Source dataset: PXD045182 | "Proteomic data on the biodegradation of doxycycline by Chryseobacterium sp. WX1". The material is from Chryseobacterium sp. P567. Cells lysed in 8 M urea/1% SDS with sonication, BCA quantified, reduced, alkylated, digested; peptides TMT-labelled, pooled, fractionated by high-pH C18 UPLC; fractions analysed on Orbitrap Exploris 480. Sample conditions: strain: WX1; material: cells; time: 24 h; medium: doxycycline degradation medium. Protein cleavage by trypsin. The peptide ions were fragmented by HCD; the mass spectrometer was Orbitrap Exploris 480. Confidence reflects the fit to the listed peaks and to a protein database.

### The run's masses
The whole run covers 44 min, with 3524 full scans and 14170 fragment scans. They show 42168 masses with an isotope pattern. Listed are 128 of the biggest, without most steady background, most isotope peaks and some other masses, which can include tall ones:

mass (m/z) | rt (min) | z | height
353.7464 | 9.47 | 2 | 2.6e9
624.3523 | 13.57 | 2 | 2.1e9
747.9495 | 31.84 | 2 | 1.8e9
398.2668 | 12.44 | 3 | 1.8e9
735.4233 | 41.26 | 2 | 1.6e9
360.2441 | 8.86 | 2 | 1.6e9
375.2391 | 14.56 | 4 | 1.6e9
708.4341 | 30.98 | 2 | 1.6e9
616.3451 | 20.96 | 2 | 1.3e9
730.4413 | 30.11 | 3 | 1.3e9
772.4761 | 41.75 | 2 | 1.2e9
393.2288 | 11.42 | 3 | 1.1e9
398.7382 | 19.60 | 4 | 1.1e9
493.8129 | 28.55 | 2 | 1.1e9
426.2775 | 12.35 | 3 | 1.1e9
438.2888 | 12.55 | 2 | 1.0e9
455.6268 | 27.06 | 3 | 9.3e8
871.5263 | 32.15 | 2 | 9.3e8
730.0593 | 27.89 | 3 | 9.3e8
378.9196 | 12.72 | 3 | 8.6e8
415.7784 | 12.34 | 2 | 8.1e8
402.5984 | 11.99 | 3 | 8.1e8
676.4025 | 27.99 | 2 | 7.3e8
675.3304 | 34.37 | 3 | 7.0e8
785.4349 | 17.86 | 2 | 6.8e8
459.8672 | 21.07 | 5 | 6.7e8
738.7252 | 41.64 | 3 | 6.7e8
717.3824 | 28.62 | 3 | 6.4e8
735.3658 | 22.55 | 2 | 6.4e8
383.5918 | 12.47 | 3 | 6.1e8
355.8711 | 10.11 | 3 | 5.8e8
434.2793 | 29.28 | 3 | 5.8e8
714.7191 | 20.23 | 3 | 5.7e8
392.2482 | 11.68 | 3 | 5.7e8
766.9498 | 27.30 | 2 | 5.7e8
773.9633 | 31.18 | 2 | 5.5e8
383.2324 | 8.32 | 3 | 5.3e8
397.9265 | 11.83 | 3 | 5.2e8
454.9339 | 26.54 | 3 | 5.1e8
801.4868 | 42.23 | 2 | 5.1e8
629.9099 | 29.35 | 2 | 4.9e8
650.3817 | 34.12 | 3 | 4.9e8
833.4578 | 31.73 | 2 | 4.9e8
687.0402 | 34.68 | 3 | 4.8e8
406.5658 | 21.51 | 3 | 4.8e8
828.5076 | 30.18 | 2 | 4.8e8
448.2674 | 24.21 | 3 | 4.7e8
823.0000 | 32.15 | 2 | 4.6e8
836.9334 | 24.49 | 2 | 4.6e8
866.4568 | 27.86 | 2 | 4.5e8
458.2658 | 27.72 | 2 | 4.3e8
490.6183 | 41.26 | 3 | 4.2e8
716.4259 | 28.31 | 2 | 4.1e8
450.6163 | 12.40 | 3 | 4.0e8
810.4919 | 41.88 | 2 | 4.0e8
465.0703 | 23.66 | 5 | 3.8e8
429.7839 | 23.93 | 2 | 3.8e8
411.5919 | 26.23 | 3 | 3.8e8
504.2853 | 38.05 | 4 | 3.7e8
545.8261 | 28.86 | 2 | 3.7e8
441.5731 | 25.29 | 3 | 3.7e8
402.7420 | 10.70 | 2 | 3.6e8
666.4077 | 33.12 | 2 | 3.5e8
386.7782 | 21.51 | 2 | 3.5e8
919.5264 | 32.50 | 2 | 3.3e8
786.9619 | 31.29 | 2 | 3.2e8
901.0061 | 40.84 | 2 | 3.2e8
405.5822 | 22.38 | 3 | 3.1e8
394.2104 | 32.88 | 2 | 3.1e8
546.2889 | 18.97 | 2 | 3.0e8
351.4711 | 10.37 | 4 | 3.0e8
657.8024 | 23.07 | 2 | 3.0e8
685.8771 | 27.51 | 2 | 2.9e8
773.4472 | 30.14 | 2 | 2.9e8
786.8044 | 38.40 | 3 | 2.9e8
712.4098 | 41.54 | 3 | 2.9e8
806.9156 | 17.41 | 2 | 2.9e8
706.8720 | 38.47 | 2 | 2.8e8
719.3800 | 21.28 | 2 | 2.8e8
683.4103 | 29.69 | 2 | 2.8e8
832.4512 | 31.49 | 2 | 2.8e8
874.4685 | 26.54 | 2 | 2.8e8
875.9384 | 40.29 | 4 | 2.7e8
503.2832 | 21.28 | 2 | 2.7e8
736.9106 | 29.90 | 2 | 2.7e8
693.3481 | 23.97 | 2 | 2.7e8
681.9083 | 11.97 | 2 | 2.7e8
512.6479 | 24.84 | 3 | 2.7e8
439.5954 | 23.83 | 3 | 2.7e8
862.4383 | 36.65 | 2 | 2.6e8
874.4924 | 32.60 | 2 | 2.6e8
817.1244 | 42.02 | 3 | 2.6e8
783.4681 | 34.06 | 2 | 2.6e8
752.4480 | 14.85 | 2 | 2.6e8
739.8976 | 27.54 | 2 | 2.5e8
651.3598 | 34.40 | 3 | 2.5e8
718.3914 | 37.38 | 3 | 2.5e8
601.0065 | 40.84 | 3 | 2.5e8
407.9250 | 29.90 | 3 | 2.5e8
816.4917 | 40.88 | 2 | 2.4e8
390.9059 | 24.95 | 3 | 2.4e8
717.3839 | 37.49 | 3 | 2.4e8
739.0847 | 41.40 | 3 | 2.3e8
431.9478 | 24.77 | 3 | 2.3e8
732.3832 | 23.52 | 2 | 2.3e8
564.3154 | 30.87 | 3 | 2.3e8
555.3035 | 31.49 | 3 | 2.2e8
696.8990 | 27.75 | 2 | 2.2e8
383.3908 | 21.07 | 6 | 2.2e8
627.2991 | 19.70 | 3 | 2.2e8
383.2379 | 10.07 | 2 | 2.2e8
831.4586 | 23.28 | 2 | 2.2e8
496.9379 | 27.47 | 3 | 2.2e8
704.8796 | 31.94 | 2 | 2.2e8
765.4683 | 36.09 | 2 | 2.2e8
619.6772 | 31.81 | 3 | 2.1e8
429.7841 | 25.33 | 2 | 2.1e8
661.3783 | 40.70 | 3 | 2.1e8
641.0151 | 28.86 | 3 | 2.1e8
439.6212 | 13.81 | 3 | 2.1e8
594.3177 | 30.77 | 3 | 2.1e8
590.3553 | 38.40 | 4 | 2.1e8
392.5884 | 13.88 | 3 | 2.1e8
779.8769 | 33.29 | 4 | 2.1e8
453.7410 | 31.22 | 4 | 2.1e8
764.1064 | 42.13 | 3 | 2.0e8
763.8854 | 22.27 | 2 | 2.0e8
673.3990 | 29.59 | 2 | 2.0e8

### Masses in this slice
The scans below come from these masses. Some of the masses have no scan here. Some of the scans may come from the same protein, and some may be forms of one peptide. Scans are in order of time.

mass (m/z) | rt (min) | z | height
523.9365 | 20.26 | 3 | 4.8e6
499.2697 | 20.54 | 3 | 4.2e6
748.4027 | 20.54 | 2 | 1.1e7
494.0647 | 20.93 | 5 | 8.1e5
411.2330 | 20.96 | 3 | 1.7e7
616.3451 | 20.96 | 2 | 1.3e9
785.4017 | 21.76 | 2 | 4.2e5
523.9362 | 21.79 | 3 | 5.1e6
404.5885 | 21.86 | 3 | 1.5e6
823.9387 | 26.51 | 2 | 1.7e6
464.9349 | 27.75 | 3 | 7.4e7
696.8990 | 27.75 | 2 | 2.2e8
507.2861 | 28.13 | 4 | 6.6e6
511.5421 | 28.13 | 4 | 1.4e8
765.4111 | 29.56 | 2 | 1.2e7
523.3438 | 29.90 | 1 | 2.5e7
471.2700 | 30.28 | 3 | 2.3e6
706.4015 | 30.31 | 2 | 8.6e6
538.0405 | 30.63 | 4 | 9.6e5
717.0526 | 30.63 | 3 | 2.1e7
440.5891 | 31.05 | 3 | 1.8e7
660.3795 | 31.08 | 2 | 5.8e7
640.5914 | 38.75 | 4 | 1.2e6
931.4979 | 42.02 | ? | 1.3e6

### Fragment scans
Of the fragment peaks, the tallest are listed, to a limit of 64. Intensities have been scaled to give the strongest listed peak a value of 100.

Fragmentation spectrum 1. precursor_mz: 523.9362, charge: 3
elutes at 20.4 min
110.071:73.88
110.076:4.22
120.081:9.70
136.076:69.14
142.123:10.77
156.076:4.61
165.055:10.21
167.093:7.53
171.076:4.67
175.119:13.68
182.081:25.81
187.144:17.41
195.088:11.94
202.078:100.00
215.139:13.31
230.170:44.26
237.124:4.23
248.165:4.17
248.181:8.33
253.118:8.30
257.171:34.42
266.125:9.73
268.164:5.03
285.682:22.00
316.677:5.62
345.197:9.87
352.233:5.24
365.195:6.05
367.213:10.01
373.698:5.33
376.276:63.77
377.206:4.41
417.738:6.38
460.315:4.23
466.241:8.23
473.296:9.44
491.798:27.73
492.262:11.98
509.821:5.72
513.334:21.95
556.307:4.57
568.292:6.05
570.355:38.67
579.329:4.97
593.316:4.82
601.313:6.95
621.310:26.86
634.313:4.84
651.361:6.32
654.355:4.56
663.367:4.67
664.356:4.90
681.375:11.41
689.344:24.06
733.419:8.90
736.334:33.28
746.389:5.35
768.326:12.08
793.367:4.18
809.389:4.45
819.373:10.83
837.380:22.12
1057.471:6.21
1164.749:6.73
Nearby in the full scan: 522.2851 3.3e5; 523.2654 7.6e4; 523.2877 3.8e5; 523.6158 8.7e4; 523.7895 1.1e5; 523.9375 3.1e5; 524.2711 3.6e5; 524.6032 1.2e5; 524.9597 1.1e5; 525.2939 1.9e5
Matches:
1. (tmt)-DFEN(deam)TYGHK(tmt): almost certain, 99%
Fragment matches:
110.071:73.88 imm(H)
110.076:4.22 n/a
120.081:9.70 imm(F)
136.076:69.14 imm(Y)
142.123:10.77 n/a
156.076:4.61 n/a
165.055:10.21 n/a
167.093:7.53 int(GH-CO)
171.076:4.67 n/a
175.119:13.68 n/a
182.081:25.81 n/a
187.144:17.41 n/a
195.088:11.94 int(GH)
202.078:100.00 n/a
215.139:13.31 n/a
230.170:44.26 intact tag
237.124:4.23 n/a
248.165:4.17 n/a
248.181:8.33 n/a
253.118:8.30 n/a
257.171:34.42 y2^2
266.125:9.73 n/a
268.164:5.03 n/a
285.682:22.00 y3^2
316.677:5.62 n/a
345.197:9.87 b1
352.233:5.24 n/a
365.195:6.05 n/a
367.213:10.01 y4^2
373.698:5.33 n/a
376.276:63.77 y1
377.206:4.41 n/a
417.738:6.38 y5^2
460.315:4.23 n/a
466.241:8.23 y6-H2O^2
473.296:9.44 n/a
491.798:27.73 n/a
492.262:11.98 b2
509.821:5.72 n/a
513.334:21.95 y2
556.307:4.57 n/a
568.292:6.05 n/a
570.355:38.67 y3
579.329:4.97 n/a
593.316:4.82 a3
601.313:6.95 n/a
621.310:26.86 b3
634.313:4.84 n/a
651.361:6.32 n/a
654.355:4.56 n/a
663.367:4.67 n/a
664.356:4.90 n/a
681.375:11.41 n/a
689.344:24.06 n/a
733.419:8.90 y4
736.334:33.28 b4
746.389:5.35 n/a
768.326:12.08 n/a
793.367:4.18 n/a
809.389:4.45 a5
819.373:10.83 b5-H2O
837.380:22.12 b5
1057.471:6.21 b7
1164.749:6.73 n/a

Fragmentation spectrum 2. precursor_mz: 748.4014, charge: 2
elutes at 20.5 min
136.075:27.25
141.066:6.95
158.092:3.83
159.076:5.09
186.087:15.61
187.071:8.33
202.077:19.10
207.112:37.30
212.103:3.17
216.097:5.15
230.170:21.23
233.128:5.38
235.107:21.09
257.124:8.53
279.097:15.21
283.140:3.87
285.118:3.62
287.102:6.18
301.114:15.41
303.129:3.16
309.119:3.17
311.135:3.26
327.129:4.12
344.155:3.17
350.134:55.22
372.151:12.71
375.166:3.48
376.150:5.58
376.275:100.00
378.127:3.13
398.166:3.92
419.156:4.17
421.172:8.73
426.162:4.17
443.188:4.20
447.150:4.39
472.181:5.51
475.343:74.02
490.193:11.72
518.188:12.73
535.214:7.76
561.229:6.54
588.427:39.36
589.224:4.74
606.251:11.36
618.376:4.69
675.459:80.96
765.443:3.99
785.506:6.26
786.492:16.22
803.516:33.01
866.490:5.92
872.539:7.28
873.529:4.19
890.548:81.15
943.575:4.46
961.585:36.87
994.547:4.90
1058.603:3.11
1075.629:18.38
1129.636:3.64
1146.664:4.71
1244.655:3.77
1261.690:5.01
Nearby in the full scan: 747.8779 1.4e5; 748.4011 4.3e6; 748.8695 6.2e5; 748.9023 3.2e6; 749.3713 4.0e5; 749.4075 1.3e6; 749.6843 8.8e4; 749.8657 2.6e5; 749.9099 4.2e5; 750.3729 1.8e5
Matches:
1. AYDANASQSLVK(tmt): almost certain, 99%
Fragment matches:
136.075:27.25 imm(Y)
141.066:6.95 int(AS-H2O)
158.092:3.83 int(AN-CO)
159.076:5.09 int(AS)
186.087:15.61 int(AN)
187.071:8.33 int(DA)
202.077:19.10 n/a
207.112:37.30 a2
212.103:3.17 n/a
216.097:5.15 int(SQ)
230.170:21.23 intact tag
233.128:5.38 n/a
235.107:21.09 b2
257.124:8.53 int(ANA)
279.097:15.21 int(YD)
283.140:3.87 n/a
285.118:3.62 int(SQS-H2O)
287.102:6.18 n/a
301.114:15.41 int(DAN)
303.129:3.16 int(SQS)
309.119:3.17 n/a
311.135:3.26 n/a
327.129:4.12 n/a
344.155:3.17 int(ANAS)
350.134:55.22 b3
372.151:12.71 int(DANA)
375.166:3.48 n/a
376.150:5.58 n/a
376.275:100.00 y1
378.127:3.13 n/a
398.166:3.92 n/a
419.156:4.17 n/a
421.172:8.73 b4
426.162:4.17 n/a
443.188:4.20 n/a
447.150:4.39 n/a
472.181:5.51 n/a
475.343:74.02 y2
490.193:11.72 n/a
518.188:12.73 b5-NH3
535.214:7.76 b5
561.229:6.54 n/a
588.427:39.36 y3
589.224:4.74 b6-NH3
606.251:11.36 b6
618.376:4.69 n/a
675.459:80.96 y4
765.443:3.99 n/a
785.506:6.26 y5-H2O
786.492:16.22 y5-NH3
803.516:33.01 y5
866.490:5.92 n/a
872.539:7.28 y6-H2O
873.529:4.19 y6-NH3
890.548:81.15 y6
943.575:4.46 y7-H2O
961.585:36.87 y7
994.547:4.90 n/a
1058.603:3.11 y8-NH3
1075.629:18.38 y8
1129.636:3.64 y9-NH3
1146.664:4.71 y9
1244.655:3.77 y10-NH3
1261.690:5.01 y10

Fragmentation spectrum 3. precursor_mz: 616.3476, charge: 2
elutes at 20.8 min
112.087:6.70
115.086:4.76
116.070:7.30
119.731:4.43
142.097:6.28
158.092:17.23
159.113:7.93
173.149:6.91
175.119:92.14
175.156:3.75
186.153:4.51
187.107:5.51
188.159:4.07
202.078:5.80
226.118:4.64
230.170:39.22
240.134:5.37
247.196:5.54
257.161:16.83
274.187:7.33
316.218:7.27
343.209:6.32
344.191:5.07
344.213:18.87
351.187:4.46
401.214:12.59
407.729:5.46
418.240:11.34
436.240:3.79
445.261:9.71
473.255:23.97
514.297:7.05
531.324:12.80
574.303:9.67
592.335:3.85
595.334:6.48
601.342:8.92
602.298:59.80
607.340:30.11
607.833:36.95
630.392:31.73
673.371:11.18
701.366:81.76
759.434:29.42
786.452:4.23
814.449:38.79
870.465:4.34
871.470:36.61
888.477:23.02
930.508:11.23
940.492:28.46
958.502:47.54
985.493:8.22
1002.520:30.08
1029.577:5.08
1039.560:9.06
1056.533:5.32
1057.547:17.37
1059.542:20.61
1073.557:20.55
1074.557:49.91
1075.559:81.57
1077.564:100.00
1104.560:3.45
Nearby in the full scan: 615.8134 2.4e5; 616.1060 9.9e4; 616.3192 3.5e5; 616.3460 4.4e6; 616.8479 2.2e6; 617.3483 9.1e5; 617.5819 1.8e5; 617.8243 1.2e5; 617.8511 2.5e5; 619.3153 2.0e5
Matches:
1. (tmt)-NEEVLGSVR: almost certain, 99%
Fragment matches:
112.087:6.70 imm(R-NH3)
115.086:4.76 n/a
116.070:7.30 n/a
119.731:4.43 n/a
142.097:6.28 n/a
158.092:17.23 y1-NH3
159.113:7.93 int(SV-CO)
173.149:6.91 n/a
175.119:92.14 y1
175.156:3.75 n/a
186.153:4.51 n/a
187.107:5.51 int(SV)
188.159:4.07 n/a
202.078:5.80 n/a
226.118:4.64 n/a
230.170:39.22 intact tag
240.134:5.37 n/a
247.196:5.54 n/a
257.161:16.83 y2-NH3
274.187:7.33 y2
316.218:7.27 a1
343.209:6.32 y3-H2O
344.191:5.07 y3-NH3
344.213:18.87 b1
351.187:4.46 n/a
401.214:12.59 y4-NH3
407.729:5.46 n/a
418.240:11.34 y4
436.240:3.79 n/a
445.261:9.71 a2
473.255:23.97 b2
514.297:7.05 y5-NH3
531.324:12.80 y5
574.303:9.67 a3
592.335:3.85 n/a
595.334:6.48 n/a
601.342:8.92 n/a
602.298:59.80 b3
607.340:30.11 precursor-H2O^2
607.833:36.95 precursor-NH3^2
630.392:31.73 y6
673.371:11.18 a4
701.366:81.76 b4
759.434:29.42 y7
786.452:4.23 a5
814.449:38.79 b5
870.465:4.34 y8-H2O
871.470:36.61 b6
888.477:23.02 y8
930.508:11.23 a7
940.492:28.46 b7-H2O
958.502:47.54 b7
985.493:8.22 n/a
1002.520:30.08 n/a
1029.577:5.08 n/a
1039.560:9.06 b8-H2O
1056.533:5.32 n/a
1057.547:17.37 n/a
1059.542:20.61 n/a
1073.557:20.55 n/a
1074.557:49.91 n/a
1075.559:81.57 n/a
1077.564:100.00 n/a
1104.560:3.45 n/a

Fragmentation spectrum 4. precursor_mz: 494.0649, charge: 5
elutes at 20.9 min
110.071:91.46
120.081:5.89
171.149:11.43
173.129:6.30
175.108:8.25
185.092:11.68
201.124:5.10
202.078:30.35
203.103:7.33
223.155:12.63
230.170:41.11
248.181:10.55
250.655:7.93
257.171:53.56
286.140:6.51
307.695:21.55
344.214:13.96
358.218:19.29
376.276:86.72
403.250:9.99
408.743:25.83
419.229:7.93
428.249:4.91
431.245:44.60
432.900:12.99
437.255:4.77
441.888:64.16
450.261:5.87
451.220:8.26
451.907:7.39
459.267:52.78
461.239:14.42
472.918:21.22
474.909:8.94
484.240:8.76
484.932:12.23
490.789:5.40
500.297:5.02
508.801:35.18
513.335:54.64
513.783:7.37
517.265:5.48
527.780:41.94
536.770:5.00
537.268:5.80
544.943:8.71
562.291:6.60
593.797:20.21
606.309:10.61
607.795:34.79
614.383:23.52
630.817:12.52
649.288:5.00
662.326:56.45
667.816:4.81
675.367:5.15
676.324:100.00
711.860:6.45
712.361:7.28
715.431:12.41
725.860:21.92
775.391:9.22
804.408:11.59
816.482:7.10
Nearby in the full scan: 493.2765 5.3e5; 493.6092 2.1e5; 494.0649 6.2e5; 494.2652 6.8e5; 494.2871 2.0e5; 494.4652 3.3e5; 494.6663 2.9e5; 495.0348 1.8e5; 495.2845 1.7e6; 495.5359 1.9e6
Matches:
1. (tmt)-LNSPFEHC(cam)HVVTTTTHK(tmt): almost certain, 98%
Fragment matches:
110.071:91.46 imm(H)
120.081:5.89 imm(F)
171.149:11.43 n/a
173.129:6.30 int(VT-CO)
175.108:8.25 int(TT-CO)
185.092:11.68 int(SP)
201.124:5.10 int(VT)
202.078:30.35 n/a
203.103:7.33 int(TT)
223.155:12.63 n/a
230.170:41.11 intact tag
248.181:10.55 n/a
250.655:7.93 n/a
257.171:53.56 y2^2
286.140:6.51 n/a
307.695:21.55 y3^2
344.214:13.96 n/a
358.218:19.29 y4^2
376.276:86.72 y1
403.250:9.99 n/a
408.743:25.83 y5^2
419.229:7.93 n/a
428.249:4.91 n/a
431.245:44.60 n/a
432.900:12.99 n/a
437.255:4.77 n/a
441.888:64.16 n/a
450.261:5.87 y6-H2O^2
451.220:8.26 b9^3
451.907:7.39 n/a
459.267:52.78 y6^2
461.239:14.42 n/a
472.918:21.22 n/a
474.909:8.94 n/a
484.240:8.76 b10^3
484.932:12.23 n/a
490.789:5.40 n/a
500.297:5.02 n/a
508.801:35.18 y7^2
513.335:54.64 y2
513.783:7.37 n/a
517.265:5.48 b11^3
527.780:41.94 b7^2
536.770:5.00 n/a
537.268:5.80 n/a
544.943:8.71 n/a
562.291:6.60 n/a
593.797:20.21 n/a
606.309:10.61 n/a
607.795:34.79 b8^2
614.383:23.52 y3
630.817:12.52 n/a
649.288:5.00 n/a
662.326:56.45 n/a
667.816:4.81 b9-NH3^2
675.367:5.15 n/a
676.324:100.00 b9^2
711.860:6.45 n/a
712.361:7.28 n/a
715.431:12.41 y4
725.860:21.92 b10^2
775.391:9.22 b11^2
804.408:11.59 n/a
816.482:7.10 y5

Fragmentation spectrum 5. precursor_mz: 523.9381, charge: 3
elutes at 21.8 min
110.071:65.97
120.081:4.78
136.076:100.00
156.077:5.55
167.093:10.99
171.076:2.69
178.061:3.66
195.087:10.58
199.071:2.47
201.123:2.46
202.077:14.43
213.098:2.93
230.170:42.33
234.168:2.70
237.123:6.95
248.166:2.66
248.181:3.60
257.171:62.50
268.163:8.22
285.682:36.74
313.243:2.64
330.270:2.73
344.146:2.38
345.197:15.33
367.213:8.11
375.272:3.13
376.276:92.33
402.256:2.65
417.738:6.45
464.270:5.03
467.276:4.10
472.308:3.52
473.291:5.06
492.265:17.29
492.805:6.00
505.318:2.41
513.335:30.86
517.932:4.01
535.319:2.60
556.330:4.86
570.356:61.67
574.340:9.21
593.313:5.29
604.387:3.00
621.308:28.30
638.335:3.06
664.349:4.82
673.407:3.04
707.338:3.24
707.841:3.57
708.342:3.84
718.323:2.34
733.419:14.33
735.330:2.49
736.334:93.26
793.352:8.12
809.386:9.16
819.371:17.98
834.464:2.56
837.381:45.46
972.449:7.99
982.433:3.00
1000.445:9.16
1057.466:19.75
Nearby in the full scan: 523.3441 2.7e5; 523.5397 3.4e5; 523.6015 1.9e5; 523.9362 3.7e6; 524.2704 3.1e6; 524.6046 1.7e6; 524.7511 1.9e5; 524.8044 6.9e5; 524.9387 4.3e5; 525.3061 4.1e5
Same precursor as scan 1. Shared peaks include scan 1's y1, y2, y2^2, y3, y3^2, y4, y4^2 and y5^2.
Matches:
1. (tmt)-DFEN(deam)TYGHK(tmt): almost certain, 99%
Fragment matches:
110.071:65.97 imm(H)
120.081:4.78 imm(F)
136.076:100.00 imm(Y)
156.077:5.55 n/a
167.093:10.99 int(GH-CO)
171.076:2.69 n/a
178.061:3.66 n/a
195.087:10.58 int(GH)
199.071:2.47 n/a
201.123:2.46 n/a
202.077:14.43 n/a
213.098:2.93 n/a
230.170:42.33 intact tag
234.168:2.70 n/a
237.123:6.95 n/a
248.166:2.66 n/a
248.181:3.60 n/a
257.171:62.50 y2^2
268.163:8.22 n/a
285.682:36.74 y3^2
313.243:2.64 n/a
330.270:2.73 n/a
344.146:2.38 n/a
345.197:15.33 b1
367.213:8.11 y4^2
375.272:3.13 n/a
376.276:92.33 y1
402.256:2.65 n/a
417.738:6.45 y5^2
464.270:5.03 a2
467.276:4.10 n/a
472.308:3.52 n/a
473.291:5.06 n/a
492.265:17.29 b2
492.805:6.00 n/a
505.318:2.41 n/a
513.335:30.86 y2
517.932:4.01 precursor-H2O^3
535.319:2.60 n/a
556.330:4.86 n/a
570.356:61.67 y3
574.340:9.21 n/a
593.313:5.29 a3
604.387:3.00 n/a
621.308:28.30 b3
638.335:3.06 n/a
664.349:4.82 n/a
673.407:3.04 n/a
707.338:3.24 n/a
707.841:3.57 n/a
708.342:3.84 a4
718.323:2.34 b4-H2O
733.419:14.33 y4
735.330:2.49 n/a
736.334:93.26 b4
793.352:8.12 n/a
809.386:9.16 a5
819.371:17.98 b5-H2O
834.464:2.56 y5
837.381:45.46 b5
972.449:7.99 a6
982.433:3.00 b6-H2O
1000.445:9.16 b6
1057.466:19.75 b7

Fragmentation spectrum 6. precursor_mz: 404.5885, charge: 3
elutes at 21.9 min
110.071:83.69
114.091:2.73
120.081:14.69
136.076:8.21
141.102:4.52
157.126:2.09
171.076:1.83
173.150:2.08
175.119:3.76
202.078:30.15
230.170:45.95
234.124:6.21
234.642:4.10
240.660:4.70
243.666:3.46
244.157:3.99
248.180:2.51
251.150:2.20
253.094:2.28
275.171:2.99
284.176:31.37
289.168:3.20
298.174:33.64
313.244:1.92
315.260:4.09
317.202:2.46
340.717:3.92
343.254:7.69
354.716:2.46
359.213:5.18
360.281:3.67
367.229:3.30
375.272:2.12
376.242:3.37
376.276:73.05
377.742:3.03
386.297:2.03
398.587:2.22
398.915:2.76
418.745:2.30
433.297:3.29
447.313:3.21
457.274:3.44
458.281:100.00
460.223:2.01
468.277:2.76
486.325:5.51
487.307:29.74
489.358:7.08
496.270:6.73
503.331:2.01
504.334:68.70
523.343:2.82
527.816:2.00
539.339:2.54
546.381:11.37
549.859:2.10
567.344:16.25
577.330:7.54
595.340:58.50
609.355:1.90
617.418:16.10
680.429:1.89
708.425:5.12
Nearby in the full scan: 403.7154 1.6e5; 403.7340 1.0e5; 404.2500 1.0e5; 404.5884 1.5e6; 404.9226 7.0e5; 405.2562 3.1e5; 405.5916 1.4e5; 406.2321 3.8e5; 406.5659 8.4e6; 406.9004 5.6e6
Matches:
1. (tmt)-EHVIAGK(tmt): almost certain, 99%
Fragment matches:
110.071:83.69 imm(H)
114.091:2.73 n/a
120.081:14.69 n/a
136.076:8.21 n/a
141.102:4.52 n/a
157.126:2.09 n/a
171.076:1.83 n/a
173.150:2.08 n/a
175.119:3.76 n/a
202.078:30.15 n/a
230.170:45.95 intact tag
234.124:6.21 n/a
234.642:4.10 n/a
240.660:4.70 n/a
243.666:3.46 n/a
244.157:3.99 y3-NH3^2
248.180:2.51 n/a
251.150:2.20 n/a
253.094:2.28 n/a
275.171:2.99 n/a
284.176:31.37 n/a
289.168:3.20 b3-H2O^2
298.174:33.64 b3^2
313.244:1.92 n/a
315.260:4.09 n/a
317.202:2.46 n/a
340.717:3.92 n/a
343.254:7.69 n/a
354.716:2.46 b4^2
359.213:5.18 b1
360.281:3.67 n/a
367.229:3.30 n/a
375.272:2.12 n/a
376.242:3.37 n/a
376.276:73.05 y1
377.742:3.03 n/a
386.297:2.03 n/a
398.587:2.22 precursor-H2O^3
398.915:2.76 precursor-NH3^3
418.745:2.30 b6^2
433.297:3.29 y2
447.313:3.21 n/a
457.274:3.44 n/a
458.281:100.00 n/a
460.223:2.01 n/a
468.277:2.76 a2
486.325:5.51 y3-H2O
487.307:29.74 y3-NH3
489.358:7.08 n/a
496.270:6.73 b2
503.331:2.01 n/a
504.334:68.70 y3
523.343:2.82 n/a
527.816:2.00 n/a
539.339:2.54 n/a
546.381:11.37 n/a
549.859:2.10 n/a
567.344:16.25 a3
577.330:7.54 b3-H2O
595.340:58.50 b3
609.355:1.90 n/a
617.418:16.10 y4
680.429:1.89 a4
708.425:5.12 b4

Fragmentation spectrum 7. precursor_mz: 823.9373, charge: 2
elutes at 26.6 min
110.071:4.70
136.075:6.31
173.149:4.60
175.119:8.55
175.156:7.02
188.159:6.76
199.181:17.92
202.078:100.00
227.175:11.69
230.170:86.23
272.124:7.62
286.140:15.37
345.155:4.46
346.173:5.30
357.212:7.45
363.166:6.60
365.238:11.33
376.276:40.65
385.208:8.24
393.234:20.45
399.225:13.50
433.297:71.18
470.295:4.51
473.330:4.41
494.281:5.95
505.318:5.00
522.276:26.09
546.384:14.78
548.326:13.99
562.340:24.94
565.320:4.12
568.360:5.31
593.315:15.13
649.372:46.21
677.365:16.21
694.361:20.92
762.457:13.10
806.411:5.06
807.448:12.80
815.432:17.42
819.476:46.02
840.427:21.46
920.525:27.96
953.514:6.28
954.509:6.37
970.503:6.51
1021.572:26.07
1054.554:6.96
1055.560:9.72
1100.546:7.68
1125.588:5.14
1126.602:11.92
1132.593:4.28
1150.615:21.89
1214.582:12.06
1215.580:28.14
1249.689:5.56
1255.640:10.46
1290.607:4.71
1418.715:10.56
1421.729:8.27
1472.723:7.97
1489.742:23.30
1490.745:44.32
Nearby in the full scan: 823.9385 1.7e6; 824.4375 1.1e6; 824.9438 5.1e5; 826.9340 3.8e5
Matches:
1. (tmt)-YEATIYEDGK(tmt): almost certain, 99%
Fragment matches:
110.071:4.70 n/a
136.075:6.31 imm(Y)
173.149:4.60 n/a
175.119:8.55 n/a
175.156:7.02 n/a
188.159:6.76 n/a
199.181:17.92 n/a
202.078:100.00 n/a
227.175:11.69 n/a
230.170:86.23 intact tag
272.124:7.62 n/a
286.140:15.37 n/a
345.155:4.46 n/a
346.173:5.30 n/a
357.212:7.45 n/a
363.166:6.60 n/a
365.238:11.33 a1
376.276:40.65 y1
385.208:8.24 n/a
393.234:20.45 b1
399.225:13.50 n/a
433.297:71.18 y2
470.295:4.51 n/a
473.330:4.41 n/a
494.281:5.95 a2
505.318:5.00 n/a
522.276:26.09 b2
546.384:14.78 n/a
548.326:13.99 y3
562.340:24.94 n/a
565.320:4.12 a3
568.360:5.31 n/a
593.315:15.13 b3
649.372:46.21 n/a
677.365:16.21 y4
694.361:20.92 b4
762.457:13.10 n/a
806.411:5.06 n/a
807.448:12.80 b5
815.432:17.42 precursor-NH3^2
819.476:46.02 n/a
840.427:21.46 y5
920.525:27.96 n/a
953.514:6.28 y6
954.509:6.37 y6 isotope
970.503:6.51 b6
1021.572:26.07 n/a
1054.554:6.96 y7
1055.560:9.72 n/a
1100.546:7.68 n/a
1125.588:5.14 y8
1126.602:11.92 n/a
1132.593:4.28 n/a
1150.615:21.89 n/a
1214.582:12.06 b8
1215.580:28.14 n/a
1249.689:5.56 n/a
1255.640:10.46 n/a
1290.607:4.71 n/a
1418.715:10.56 n/a
1421.729:8.27 n/a
1472.723:7.97 n/a
1489.742:23.30 n/a
1490.745:44.32 n/a

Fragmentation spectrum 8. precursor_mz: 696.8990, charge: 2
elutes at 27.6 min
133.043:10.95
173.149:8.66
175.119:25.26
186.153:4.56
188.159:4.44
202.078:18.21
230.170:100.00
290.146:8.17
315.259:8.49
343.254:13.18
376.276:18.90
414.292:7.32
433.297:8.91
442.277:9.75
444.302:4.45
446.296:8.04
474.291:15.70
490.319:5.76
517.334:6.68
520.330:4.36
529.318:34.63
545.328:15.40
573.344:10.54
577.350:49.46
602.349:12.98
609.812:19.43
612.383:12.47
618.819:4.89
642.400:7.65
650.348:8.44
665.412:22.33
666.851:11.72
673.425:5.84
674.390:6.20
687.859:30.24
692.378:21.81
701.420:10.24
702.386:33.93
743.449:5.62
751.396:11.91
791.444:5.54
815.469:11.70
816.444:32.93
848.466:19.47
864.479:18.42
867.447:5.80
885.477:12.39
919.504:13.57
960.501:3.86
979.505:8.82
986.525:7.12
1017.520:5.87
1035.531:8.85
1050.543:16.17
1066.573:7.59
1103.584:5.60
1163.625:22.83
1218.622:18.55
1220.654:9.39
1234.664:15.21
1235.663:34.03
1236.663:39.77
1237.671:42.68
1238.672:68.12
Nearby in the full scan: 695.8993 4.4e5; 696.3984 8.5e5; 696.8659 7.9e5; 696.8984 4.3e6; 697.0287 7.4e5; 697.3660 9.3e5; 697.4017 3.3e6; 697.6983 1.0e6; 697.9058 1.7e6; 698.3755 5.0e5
Matches:
1. (tmt)-LADITC(cam)NK(tmt): almost certain, 99%
Fragment matches:
133.043:10.95 imm(C(cam))
173.149:8.66 n/a
175.119:25.26 n/a
186.153:4.56 n/a
188.159:4.44 n/a
202.078:18.21 n/a
230.170:100.00 intact tag
290.146:8.17 n/a
315.259:8.49 a1
343.254:13.18 b1
376.276:18.90 y1
414.292:7.32 b2
433.297:8.91 n/a
442.277:9.75 n/a
444.302:4.45 n/a
446.296:8.04 n/a
474.291:15.70 n/a
490.319:5.76 y2
517.334:6.68 n/a
520.330:4.36 n/a
529.318:34.63 b3
545.328:15.40 n/a
573.344:10.54 n/a
577.350:49.46 n/a
602.349:12.98 n/a
609.812:19.43 n/a
612.383:12.47 n/a
618.819:4.89 n/a
642.400:7.65 b4
650.348:8.44 y3
665.412:22.33 n/a
666.851:11.72 n/a
673.425:5.84 n/a
674.390:6.20 n/a
687.859:30.24 n/a
692.378:21.81 n/a
701.420:10.24 n/a
702.386:33.93 n/a
743.449:5.62 b5
751.396:11.91 y4
791.444:5.54 n/a
815.469:11.70 n/a
816.444:32.93 n/a
848.466:19.47 n/a
864.479:18.42 y5
867.447:5.80 n/a
885.477:12.39 b6-H2O
919.504:13.57 n/a
960.501:3.86 n/a
979.505:8.82 y6
986.525:7.12 n/a
1017.520:5.87 b7
1035.531:8.85 n/a
1050.543:16.17 y7
1066.573:7.59 n/a
1103.584:5.60 n/a
1163.625:22.83 n/a
1218.622:18.55 n/a
1220.654:9.39 n/a
1234.664:15.21 n/a
1235.663:34.03 n/a
1236.663:39.77 n/a
1237.671:42.68 n/a
1238.672:68.12 n/a

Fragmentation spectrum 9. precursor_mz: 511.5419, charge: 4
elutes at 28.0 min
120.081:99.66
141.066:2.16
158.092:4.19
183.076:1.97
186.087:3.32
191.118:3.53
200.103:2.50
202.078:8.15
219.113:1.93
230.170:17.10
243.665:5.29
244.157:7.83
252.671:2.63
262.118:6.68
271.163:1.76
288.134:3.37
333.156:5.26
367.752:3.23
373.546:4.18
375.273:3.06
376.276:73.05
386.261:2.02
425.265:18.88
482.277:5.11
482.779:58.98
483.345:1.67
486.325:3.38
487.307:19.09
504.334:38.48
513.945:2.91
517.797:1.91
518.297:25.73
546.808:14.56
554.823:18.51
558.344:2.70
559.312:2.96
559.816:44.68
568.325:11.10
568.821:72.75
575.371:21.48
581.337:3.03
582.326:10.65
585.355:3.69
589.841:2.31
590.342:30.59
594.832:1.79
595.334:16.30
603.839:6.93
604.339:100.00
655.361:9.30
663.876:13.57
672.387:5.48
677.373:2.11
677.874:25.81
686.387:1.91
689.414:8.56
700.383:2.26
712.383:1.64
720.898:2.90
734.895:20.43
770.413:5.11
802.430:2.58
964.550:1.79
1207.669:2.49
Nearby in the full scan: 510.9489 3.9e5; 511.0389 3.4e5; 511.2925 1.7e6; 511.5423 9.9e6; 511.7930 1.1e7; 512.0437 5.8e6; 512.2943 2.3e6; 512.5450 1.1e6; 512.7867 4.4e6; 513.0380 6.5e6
Matches:
1. (tmt)-FK(tmt)DDATAFNAQK(tmt): almost certain, 99%
Fragment matches:
120.081:99.66 imm(F)
141.066:2.16 n/a
158.092:4.19 int(NA-CO)
183.076:1.97 n/a
186.087:3.32 int(NA)
191.118:3.53 int(AF-CO)
200.103:2.50 int(AQ)
202.078:8.15 n/a
219.113:1.93 int(AF)
230.170:17.10 intact tag
243.665:5.29 n/a
244.157:7.83 y2-NH3^2
252.671:2.63 y2^2
262.118:6.68 int(FN)
271.163:1.76 n/a
288.134:3.37 n/a
333.156:5.26 int(AFN)
367.752:3.23 b2^2
373.546:4.18 n/a
375.273:3.06 n/a
376.276:73.05 y1
386.261:2.02 n/a
425.265:18.88 b3^2
482.277:5.11 n/a
482.779:58.98 b4^2
483.345:1.67 n/a
486.325:3.38 y2-H2O
487.307:19.09 y2-NH3
504.334:38.48 y2
513.945:2.91 n/a
517.797:1.91 n/a
518.297:25.73 b5^2
546.808:14.56 n/a
554.823:18.51 n/a
558.344:2.70 y3-NH3
559.312:2.96 n/a
559.816:44.68 b6-H2O^2
568.325:11.10 n/a
568.821:72.75 b6^2
575.371:21.48 y3
581.337:3.03 n/a
582.326:10.65 n/a
585.355:3.69 n/a
589.841:2.31 n/a
590.342:30.59 n/a
594.832:1.79 n/a
595.334:16.30 b7-H2O^2
603.839:6.93 n/a
604.339:100.00 b7^2
655.361:9.30 n/a
663.876:13.57 n/a
672.387:5.48 y4-NH3
677.373:2.11 n/a
677.874:25.81 b8^2
686.387:1.91 n/a
689.414:8.56 y4
700.383:2.26 n/a
712.383:1.64 n/a
720.898:2.90 n/a
734.895:20.43 b9^2
770.413:5.11 b10^2
802.430:2.58 n/a
964.550:1.79 b4
1207.669:2.49 b7

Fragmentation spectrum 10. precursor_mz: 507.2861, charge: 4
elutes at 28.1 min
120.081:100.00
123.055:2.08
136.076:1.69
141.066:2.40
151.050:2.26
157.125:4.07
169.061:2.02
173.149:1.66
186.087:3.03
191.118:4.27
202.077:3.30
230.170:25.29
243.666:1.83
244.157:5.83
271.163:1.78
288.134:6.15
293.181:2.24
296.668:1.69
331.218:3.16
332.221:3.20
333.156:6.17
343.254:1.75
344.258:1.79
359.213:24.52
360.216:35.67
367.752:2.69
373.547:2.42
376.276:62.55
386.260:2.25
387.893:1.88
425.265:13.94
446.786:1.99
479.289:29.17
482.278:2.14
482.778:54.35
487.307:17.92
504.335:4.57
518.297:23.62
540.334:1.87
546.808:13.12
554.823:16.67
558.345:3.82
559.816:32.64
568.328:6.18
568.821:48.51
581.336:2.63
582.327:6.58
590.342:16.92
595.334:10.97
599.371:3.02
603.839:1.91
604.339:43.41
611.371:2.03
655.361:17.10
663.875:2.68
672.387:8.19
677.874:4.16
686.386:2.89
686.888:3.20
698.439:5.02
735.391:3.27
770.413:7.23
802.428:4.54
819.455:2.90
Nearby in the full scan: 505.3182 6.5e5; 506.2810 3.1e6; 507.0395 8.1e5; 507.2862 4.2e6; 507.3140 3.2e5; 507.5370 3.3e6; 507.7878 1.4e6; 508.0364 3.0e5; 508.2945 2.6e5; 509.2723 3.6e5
Compared with scan 9, this peptide measures about 17.02 Da lighter. Shared peaks include scan 9's b3^2, b4^2, b5^2, b6^2, b7^2, b8^2, b10^2 and y1. Moved by the same mass, divided by the ion's charge: that scan's y2 to 487.307, y2^2 to 244.157, y3 to 558.345, y4 to 672.387.
Matches:
1. (tmt)-FK(tmt)DDATAFNAQ(-nh3)K(tmt): more likely than not, 70%
Fragment matches:
120.081:100.00 imm(F)
123.055:2.08 n/a
136.076:1.69 n/a
141.066:2.40 n/a
151.050:2.26 n/a
157.125:4.07 n/a
169.061:2.02 n/a
173.149:1.66 n/a
186.087:3.03 int(NA)
191.118:4.27 n/a
202.077:3.30 n/a
230.170:25.29 intact tag
243.666:1.83 n/a
244.157:5.83 y2^2
271.163:1.78 y3-NH3^2
288.134:6.15 n/a
293.181:2.24 n/a
296.668:1.69 n/a
331.218:3.16 n/a
332.221:3.20 n/a
333.156:6.17 int(AFN)
343.254:1.75 n/a
344.258:1.79 n/a
359.213:24.52 n/a
360.216:35.67 n/a
367.752:2.69 b2^2
373.547:2.42 n/a
376.276:62.55 y1
386.260:2.25 n/a
387.893:1.88 n/a
425.265:13.94 b3^2
446.786:1.99 n/a
479.289:29.17 n/a
482.278:2.14 n/a
482.778:54.35 b4^2
487.307:17.92 y2
504.335:4.57 n/a
518.297:23.62 b5^2
540.334:1.87 y3-H2O
546.808:13.12 n/a
554.823:16.67 n/a
558.345:3.82 y3
559.816:32.64 b6-H2O^2
568.328:6.18 n/a
568.821:48.51 b6^2
581.336:2.63 n/a
582.327:6.58 n/a
590.342:16.92 n/a
595.334:10.97 b7-H2O^2
599.371:3.02 n/a
603.839:1.91 n/a
604.339:43.41 b7^2
611.371:2.03 n/a
655.361:17.10 y4-NH3
663.875:2.68 n/a
672.387:8.19 y4
677.874:4.16 b8^2
686.386:2.89 n/a
686.888:3.20 n/a
698.439:5.02 n/a
735.391:3.27 n/a
770.413:7.23 b10^2
802.428:4.54 y5-NH3
819.455:2.90 y5

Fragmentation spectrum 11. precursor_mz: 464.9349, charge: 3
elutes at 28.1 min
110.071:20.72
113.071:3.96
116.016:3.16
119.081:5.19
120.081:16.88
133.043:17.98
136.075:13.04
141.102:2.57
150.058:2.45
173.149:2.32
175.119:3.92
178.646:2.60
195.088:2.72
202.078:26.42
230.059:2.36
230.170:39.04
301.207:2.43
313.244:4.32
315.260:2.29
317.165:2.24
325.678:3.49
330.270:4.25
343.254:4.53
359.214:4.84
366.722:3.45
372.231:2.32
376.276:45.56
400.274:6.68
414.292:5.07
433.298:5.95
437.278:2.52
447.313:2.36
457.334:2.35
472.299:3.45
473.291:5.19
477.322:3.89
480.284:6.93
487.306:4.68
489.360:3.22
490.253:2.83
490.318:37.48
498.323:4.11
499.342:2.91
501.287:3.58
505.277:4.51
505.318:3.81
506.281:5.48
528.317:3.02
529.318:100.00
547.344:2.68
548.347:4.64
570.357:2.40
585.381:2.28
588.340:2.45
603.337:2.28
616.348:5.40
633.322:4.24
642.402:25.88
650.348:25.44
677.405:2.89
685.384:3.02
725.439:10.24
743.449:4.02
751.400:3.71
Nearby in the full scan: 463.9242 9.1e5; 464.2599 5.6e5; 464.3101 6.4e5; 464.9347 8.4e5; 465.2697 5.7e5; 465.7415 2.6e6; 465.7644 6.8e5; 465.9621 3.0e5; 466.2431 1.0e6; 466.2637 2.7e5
The same neutral mass as scan 8, at another charge. Recurring here: scan 8's b2, b3, b4, b5, y1, y2, y3 and y4.
Matches:
1. (tmt)-LADITC(cam)NK(tmt): almost certain, 99%
Fragment matches:
110.071:20.72 n/a
113.071:3.96 n/a
116.016:3.16 n/a
119.081:5.19 n/a
120.081:16.88 n/a
133.043:17.98 imm(C(cam))
136.075:13.04 n/a
141.102:2.57 n/a
150.058:2.45 n/a
173.149:2.32 n/a
175.119:3.92 n/a
178.646:2.60 n/a
195.088:2.72 n/a
202.078:26.42 n/a
230.059:2.36 n/a
230.170:39.04 intact tag
301.207:2.43 n/a
313.244:4.32 n/a
315.260:2.29 a1
317.165:2.24 y3-NH3^2
325.678:3.49 y3^2
330.270:4.25 n/a
343.254:4.53 b1
359.214:4.84 n/a
366.722:3.45 n/a
372.231:2.32 n/a
376.276:45.56 y1
400.274:6.68 n/a
414.292:5.07 b2
433.298:5.95 n/a
437.278:2.52 n/a
447.313:2.36 n/a
457.334:2.35 n/a
472.299:3.45 n/a
473.291:5.19 y2-NH3
477.322:3.89 n/a
480.284:6.93 n/a
487.306:4.68 n/a
489.360:3.22 n/a
490.253:2.83 y6^2
490.318:37.48 y2
498.323:4.11 n/a
499.342:2.91 n/a
501.287:3.58 n/a
505.277:4.51 n/a
505.318:3.81 n/a
506.281:5.48 n/a
528.317:3.02 n/a
529.318:100.00 b3
547.344:2.68 n/a
548.347:4.64 n/a
570.357:2.40 n/a
585.381:2.28 n/a
588.340:2.45 n/a
603.337:2.28 n/a
616.348:5.40 n/a
633.322:4.24 y3-NH3
642.402:25.88 b4
650.348:25.44 y3
677.405:2.89 n/a
685.384:3.02 n/a
725.439:10.24 b5-H2O
743.449:4.02 b5
751.400:3.71 y4

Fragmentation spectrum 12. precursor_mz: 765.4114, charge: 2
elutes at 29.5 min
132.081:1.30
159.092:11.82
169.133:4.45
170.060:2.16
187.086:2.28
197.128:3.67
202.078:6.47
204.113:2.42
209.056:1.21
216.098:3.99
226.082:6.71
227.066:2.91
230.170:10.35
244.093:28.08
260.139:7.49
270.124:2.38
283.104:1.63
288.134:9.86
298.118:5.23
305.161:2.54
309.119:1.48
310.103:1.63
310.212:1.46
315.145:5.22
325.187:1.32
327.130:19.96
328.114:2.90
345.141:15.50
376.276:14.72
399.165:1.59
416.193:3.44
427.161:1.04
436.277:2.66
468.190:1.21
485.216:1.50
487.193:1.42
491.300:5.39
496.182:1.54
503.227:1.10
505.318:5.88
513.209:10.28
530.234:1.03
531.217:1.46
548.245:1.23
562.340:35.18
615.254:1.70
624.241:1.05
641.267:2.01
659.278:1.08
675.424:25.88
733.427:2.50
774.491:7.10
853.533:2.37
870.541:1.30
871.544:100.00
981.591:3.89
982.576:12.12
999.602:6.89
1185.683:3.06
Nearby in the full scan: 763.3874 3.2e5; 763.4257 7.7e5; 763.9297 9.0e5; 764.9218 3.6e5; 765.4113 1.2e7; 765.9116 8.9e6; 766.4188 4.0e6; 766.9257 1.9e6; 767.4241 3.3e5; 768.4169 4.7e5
Matches:
1. NETWQPVLGEK(tmt): almost certain, 99%
Fragment matches:
132.081:1.30 n/a
159.092:11.82 imm(W)
169.133:4.45 int(PV-CO)
170.060:2.16 n/a
187.086:2.28 n/a
197.128:3.67 int(PV)
202.078:6.47 n/a
204.113:2.42 n/a
209.056:1.21 n/a
216.098:3.99 a2
226.082:6.71 b2-H2O
227.066:2.91 b2-NH3
230.170:10.35 intact tag
244.093:28.08 b2
260.139:7.49 int(TW-CO)
270.124:2.38 int(TW-H2O)
283.104:1.63 n/a
288.134:9.86 int(TW)
298.118:5.23 n/a
305.161:2.54 n/a
309.119:1.48 n/a
310.103:1.63 n/a
310.212:1.46 int(PVL)
315.145:5.22 int(WQ)
325.187:1.32 int(QPV)
327.130:19.96 b3-H2O
328.114:2.90 b3-NH3
345.141:15.50 b3
376.276:14.72 y1
399.165:1.59 n/a
416.193:3.44 int(TWQ)
427.161:1.04 n/a
436.277:2.66 y6^2
468.190:1.21 n/a
485.216:1.50 n/a
487.193:1.42 n/a
491.300:5.39 y7-H2O^2
496.182:1.54 n/a
503.227:1.10 a4
505.318:5.88 y2
513.209:10.28 b4-H2O
530.234:1.03 n/a
531.217:1.46 b4
548.245:1.23 n/a
562.340:35.18 y3
615.254:1.70 n/a
624.241:1.05 n/a
641.267:2.01 b5-H2O
659.278:1.08 b5
675.424:25.88 y4
733.427:2.50 n/a
774.491:7.10 y5
853.533:2.37 y6-H2O
870.541:1.30 n/a
871.544:100.00 y6
981.591:3.89 y7-H2O
982.576:12.12 y7-NH3
999.602:6.89 y7
1185.683:3.06 y8

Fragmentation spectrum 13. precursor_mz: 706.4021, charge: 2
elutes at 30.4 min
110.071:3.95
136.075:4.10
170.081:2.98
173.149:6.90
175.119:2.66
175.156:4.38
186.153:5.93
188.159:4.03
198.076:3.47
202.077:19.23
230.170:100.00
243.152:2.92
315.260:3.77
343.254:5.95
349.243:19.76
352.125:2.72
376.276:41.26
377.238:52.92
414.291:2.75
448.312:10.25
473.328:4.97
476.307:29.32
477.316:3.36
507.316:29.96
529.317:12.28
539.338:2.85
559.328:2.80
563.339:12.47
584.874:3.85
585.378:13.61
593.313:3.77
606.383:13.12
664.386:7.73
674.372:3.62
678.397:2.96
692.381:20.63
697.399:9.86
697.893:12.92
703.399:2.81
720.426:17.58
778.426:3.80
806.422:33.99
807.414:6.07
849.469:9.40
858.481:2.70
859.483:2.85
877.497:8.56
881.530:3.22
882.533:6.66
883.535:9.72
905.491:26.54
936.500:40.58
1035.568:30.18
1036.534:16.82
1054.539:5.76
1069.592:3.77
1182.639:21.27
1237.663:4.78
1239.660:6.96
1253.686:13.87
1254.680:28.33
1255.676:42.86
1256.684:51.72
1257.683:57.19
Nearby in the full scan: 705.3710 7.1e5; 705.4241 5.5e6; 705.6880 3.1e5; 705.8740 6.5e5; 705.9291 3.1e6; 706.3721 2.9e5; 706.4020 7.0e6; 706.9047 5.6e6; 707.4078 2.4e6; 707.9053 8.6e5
Matches:
1. (tmt)-FVSENVMK(tmt): almost certain, 99%
Fragment matches:
110.071:3.95 n/a
136.075:4.10 n/a
170.081:2.98 n/a
173.149:6.90 n/a
175.119:2.66 n/a
175.156:4.38 n/a
186.153:5.93 n/a
188.159:4.03 n/a
198.076:3.47 n/a
202.077:19.23 n/a
230.170:100.00 intact tag
243.152:2.92 n/a
315.260:3.77 n/a
343.254:5.95 n/a
349.243:19.76 a1
352.125:2.72 n/a
376.276:41.26 y1
377.238:52.92 b1
414.291:2.75 n/a
448.312:10.25 a2
473.328:4.97 n/a
476.307:29.32 b2
477.316:3.36 n/a
507.316:29.96 y2
529.317:12.28 n/a
539.338:2.85 n/a
559.328:2.80 n/a
563.339:12.47 b3
584.874:3.85 n/a
585.378:13.61 n/a
593.313:3.77 n/a
606.383:13.12 y3
664.386:7.73 a4
674.372:3.62 b4-H2O
678.397:2.96 n/a
692.381:20.63 b4
697.399:9.86 precursor-H2O^2
697.893:12.92 precursor-NH3^2
703.399:2.81 y4-NH3
720.426:17.58 y4
778.426:3.80 a5
806.422:33.99 b5
807.414:6.07 n/a
849.469:9.40 y5
858.481:2.70 n/a
859.483:2.85 n/a
877.497:8.56 a6
881.530:3.22 n/a
882.533:6.66 n/a
883.535:9.72 n/a
905.491:26.54 b6
936.500:40.58 y6
1035.568:30.18 y7
1036.534:16.82 b7
1054.539:5.76 n/a
1069.592:3.77 n/a
1182.639:21.27 n/a
1237.663:4.78 n/a
1239.660:6.96 n/a
1253.686:13.87 n/a
1254.680:28.33 n/a
1255.676:42.86 n/a
1256.684:51.72 n/a
1257.683:57.19 n/a

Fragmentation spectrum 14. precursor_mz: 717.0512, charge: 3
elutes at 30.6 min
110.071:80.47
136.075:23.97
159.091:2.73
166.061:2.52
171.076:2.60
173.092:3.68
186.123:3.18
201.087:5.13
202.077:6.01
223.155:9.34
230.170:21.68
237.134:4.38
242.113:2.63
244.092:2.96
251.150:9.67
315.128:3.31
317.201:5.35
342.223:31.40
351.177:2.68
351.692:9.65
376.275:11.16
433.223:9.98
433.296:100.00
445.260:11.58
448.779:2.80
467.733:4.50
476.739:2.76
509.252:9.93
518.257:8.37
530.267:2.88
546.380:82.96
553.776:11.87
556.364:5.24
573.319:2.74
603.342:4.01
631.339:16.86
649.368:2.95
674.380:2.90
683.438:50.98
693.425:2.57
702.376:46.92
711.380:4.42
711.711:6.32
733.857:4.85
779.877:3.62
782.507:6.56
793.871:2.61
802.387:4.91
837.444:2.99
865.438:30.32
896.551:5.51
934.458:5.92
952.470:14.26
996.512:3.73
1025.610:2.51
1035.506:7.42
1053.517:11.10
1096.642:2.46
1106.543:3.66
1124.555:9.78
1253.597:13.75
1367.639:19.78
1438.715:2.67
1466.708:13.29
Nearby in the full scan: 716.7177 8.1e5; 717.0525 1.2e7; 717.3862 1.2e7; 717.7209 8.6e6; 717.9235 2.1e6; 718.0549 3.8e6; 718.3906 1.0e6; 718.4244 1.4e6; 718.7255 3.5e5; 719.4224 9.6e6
Matches:
1. (tmt)-SQWAYSTAENVHLGK(tmt): almost certain, 99%
Fragment matches:
110.071:80.47 imm(H)
136.075:23.97 imm(Y)
159.091:2.73 imm(W)
166.061:2.52 n/a
171.076:2.60 n/a
173.092:3.68 int(TA)
186.123:3.18 n/a
201.087:5.13 int(AE)
202.077:6.01 n/a
223.155:9.34 int(HL-CO)
230.170:21.68 intact tag
237.134:4.38 int(VH)
242.113:2.63 n/a
244.092:2.96 int(EN)
251.150:9.67 int(HL)
315.128:3.31 int(AEN)
317.201:5.35 b1
342.223:31.40 y4^2
351.177:2.68 int(NVH)
351.692:9.65 n/a
376.275:11.16 y1
433.223:9.98 n/a
433.296:100.00 y2
445.260:11.58 b2
448.779:2.80 y6^2
467.733:4.50 n/a
476.739:2.76 n/a
509.252:9.93 n/a
518.257:8.37 n/a
530.267:2.88 n/a
546.380:82.96 y3
553.776:11.87 n/a
556.364:5.24 n/a
573.319:2.74 n/a
603.342:4.01 a3
631.339:16.86 b3
649.368:2.95 n/a
674.380:2.90 a4
683.438:50.98 y4
693.425:2.57 n/a
702.376:46.92 b4
711.380:4.42 precursor-NH3^3
711.711:6.32 precursor-NH3^3 isotope
733.857:4.85 n/a
779.877:3.62 n/a
782.507:6.56 y5
793.871:2.61 b12-NH3^2
802.387:4.91 b12^2
837.444:2.99 a5
865.438:30.32 b5
896.551:5.51 y6
934.458:5.92 b6-H2O
952.470:14.26 b6
996.512:3.73 n/a
1025.610:2.51 n/a
1035.506:7.42 b7-H2O
1053.517:11.10 b7
1096.642:2.46 n/a
1106.543:3.66 b8-H2O
1124.555:9.78 b8
1253.597:13.75 b9
1367.639:19.78 b10
1438.715:2.67 a11
1466.708:13.29 b11

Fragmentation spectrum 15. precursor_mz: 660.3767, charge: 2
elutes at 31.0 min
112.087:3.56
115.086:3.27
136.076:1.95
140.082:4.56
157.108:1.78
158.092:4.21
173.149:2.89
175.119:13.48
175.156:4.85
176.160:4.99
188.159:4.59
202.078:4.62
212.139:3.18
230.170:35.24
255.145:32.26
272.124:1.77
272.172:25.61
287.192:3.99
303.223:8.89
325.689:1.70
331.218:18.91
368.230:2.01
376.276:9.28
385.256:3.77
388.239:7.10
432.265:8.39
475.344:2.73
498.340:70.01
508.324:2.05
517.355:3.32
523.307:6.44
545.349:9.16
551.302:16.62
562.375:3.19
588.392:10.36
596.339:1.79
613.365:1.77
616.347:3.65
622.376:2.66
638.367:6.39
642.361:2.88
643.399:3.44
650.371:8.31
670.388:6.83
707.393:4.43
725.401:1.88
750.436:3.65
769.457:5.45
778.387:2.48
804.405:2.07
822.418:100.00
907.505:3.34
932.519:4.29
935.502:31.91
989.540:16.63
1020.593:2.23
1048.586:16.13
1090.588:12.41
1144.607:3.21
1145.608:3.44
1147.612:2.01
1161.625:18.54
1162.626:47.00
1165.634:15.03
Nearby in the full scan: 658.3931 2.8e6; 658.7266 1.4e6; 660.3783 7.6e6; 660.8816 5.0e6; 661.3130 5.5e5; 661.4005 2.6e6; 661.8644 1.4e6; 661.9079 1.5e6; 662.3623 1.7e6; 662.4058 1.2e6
Matches:
1. (tmt)-TGYVGDIIPR: almost certain, 99%
Fragment matches:
112.087:3.56 imm(R-NH3)
115.086:3.27 n/a
136.076:1.95 imm(Y)
140.082:4.56 n/a
157.108:1.78 y1-H2O
158.092:4.21 y1-NH3
173.149:2.89 n/a
175.119:13.48 y1
175.156:4.85 n/a
176.160:4.99 n/a
188.159:4.59 n/a
202.078:4.62 n/a
212.139:3.18 n/a
230.170:35.24 intact tag
255.145:32.26 y2-NH3
272.124:1.77 int(VGD)
272.172:25.61 y2
287.192:3.99 n/a
303.223:8.89 a1
325.689:1.70 n/a
331.218:18.91 b1
368.230:2.01 y3-NH3
376.276:9.28 n/a
385.256:3.77 y3
388.239:7.10 b2
432.265:8.39 n/a
475.344:2.73 n/a
498.340:70.01 y4
508.324:2.05 n/a
517.355:3.32 n/a
523.307:6.44 a3
545.349:9.16 n/a
551.302:16.62 b3
562.375:3.19 n/a
588.392:10.36 n/a
596.339:1.79 y5-NH3
613.365:1.77 y5
616.347:3.65 n/a
622.376:2.66 a4
638.367:6.39 n/a
642.361:2.88 n/a
643.399:3.44 n/a
650.371:8.31 b4
670.388:6.83 y6
707.393:4.43 b5
725.401:1.88 n/a
750.436:3.65 n/a
769.457:5.45 y7
778.387:2.48 n/a
804.405:2.07 b6-H2O
822.418:100.00 b6
907.505:3.34 a7
932.519:4.29 y8
935.502:31.91 b7
989.540:16.63 y9
1020.593:2.23 a8
1048.586:16.13 b8
1090.588:12.41 n/a
1144.607:3.21 n/a
1145.608:3.44 n/a
1147.612:2.01 n/a
1161.625:18.54 n/a
1162.626:47.00 n/a
1165.634:15.03 n/a

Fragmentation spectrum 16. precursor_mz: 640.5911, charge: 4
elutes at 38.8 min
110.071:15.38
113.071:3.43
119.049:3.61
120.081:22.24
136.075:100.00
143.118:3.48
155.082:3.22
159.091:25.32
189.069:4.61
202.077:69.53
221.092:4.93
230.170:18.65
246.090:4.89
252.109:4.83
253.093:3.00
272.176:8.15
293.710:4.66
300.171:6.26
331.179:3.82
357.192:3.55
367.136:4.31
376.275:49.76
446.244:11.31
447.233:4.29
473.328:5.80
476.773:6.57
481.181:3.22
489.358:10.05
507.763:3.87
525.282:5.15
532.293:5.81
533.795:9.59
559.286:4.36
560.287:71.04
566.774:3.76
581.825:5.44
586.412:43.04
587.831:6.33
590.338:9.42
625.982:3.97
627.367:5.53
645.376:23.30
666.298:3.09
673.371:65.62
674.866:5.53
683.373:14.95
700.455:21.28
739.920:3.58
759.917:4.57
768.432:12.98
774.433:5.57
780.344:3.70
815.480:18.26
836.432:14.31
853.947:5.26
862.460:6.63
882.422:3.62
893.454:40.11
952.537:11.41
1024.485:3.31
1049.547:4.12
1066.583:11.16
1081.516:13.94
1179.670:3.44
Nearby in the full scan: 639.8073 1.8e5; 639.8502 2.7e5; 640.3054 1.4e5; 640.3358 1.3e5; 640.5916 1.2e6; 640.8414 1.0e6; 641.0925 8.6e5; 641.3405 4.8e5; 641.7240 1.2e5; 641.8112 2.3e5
Matches: none found

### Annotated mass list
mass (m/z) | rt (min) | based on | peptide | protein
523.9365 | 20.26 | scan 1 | (tmt)-DFEN(deam)TYGHK(tmt) | glyA
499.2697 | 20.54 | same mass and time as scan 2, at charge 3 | AYDANASQSLVK(tmt) | Glycoside hydrolase family 97 protein (A0A411DLZ4)
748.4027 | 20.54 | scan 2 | AYDANASQSLVK(tmt) | Glycoside hydrolase family 97 protein (A0A411DLZ4)
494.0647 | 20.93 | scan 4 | (tmt)-LNSPFEHC(cam)HVVTTTTHK(tmt) | glyA
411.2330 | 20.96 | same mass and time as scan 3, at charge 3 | (tmt)-NEEVLGSVR | glyA
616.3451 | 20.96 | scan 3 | (tmt)-NEEVLGSVR | glyA
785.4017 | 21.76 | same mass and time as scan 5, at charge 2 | (tmt)-DFEN(deam)TYGHK(tmt) | glyA
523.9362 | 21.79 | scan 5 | (tmt)-DFEN(deam)TYGHK(tmt) | glyA
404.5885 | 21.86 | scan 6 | (tmt)-EHVIAGK(tmt) | glyA
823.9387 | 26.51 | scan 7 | (tmt)-YEATIYEDGK(tmt) | Glycoside hydrolase family 97 protein (A0A411DLZ4)
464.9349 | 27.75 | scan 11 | (tmt)-LADITC(cam)NK(tmt) | glyA
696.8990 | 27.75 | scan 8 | (tmt)-LADITC(cam)NK(tmt) | glyA
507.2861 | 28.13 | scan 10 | (tmt)-FK(tmt)DDATAFNAQ(-nh3)K(tmt) (uncertain) | purC, if the peptide is right
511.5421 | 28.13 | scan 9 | (tmt)-FK(tmt)DDATAFNAQK(tmt) | purC
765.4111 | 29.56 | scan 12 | NETWQPVLGEK(tmt) | Glycoside hydrolase family 97 protein (A0A411DLZ4)
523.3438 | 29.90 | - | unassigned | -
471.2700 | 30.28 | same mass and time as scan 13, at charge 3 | (tmt)-FVSENVMK(tmt) | glyA
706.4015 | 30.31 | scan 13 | (tmt)-FVSENVMK(tmt) | glyA
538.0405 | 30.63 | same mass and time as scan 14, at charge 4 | (tmt)-SQWAYSTAENVHLGK(tmt) | Glycoside hydrolase family 97 protein (A0A411DLZ4)
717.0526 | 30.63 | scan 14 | (tmt)-SQWAYSTAENVHLGK(tmt) | Glycoside hydrolase family 97 protein (A0A411DLZ4)
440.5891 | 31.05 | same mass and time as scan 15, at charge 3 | (tmt)-TGYVGDIIPR | Glycoside hydrolase family 97 protein (A0A411DLZ4)
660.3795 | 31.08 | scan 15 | (tmt)-TGYVGDIIPR | Glycoside hydrolase family 97 protein (A0A411DLZ4)
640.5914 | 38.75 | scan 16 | unassigned | -
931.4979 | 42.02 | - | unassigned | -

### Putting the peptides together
- Scans 1, 3, 4, 5, 6, 8, 11 and 13: 6 peptides of Serine hydroxymethyltransferase (glyA, A0A411DJR3, Chryseobacterium indologenes). These scans cover residues 27-34, 203-219, 234-242, 269-275, 342-349 and 398-406 of its 421 residues.
- Scans 2, 7, 12, 14 and 15: 5 peptides of Glycoside hydrolase family 97 protein (EU348_09380, A0A411DLZ4, Chryseobacterium indologenes). These scans cover residues 99-109, 204-215, 331-345, 459-468 and 667-676 of its 718 residues.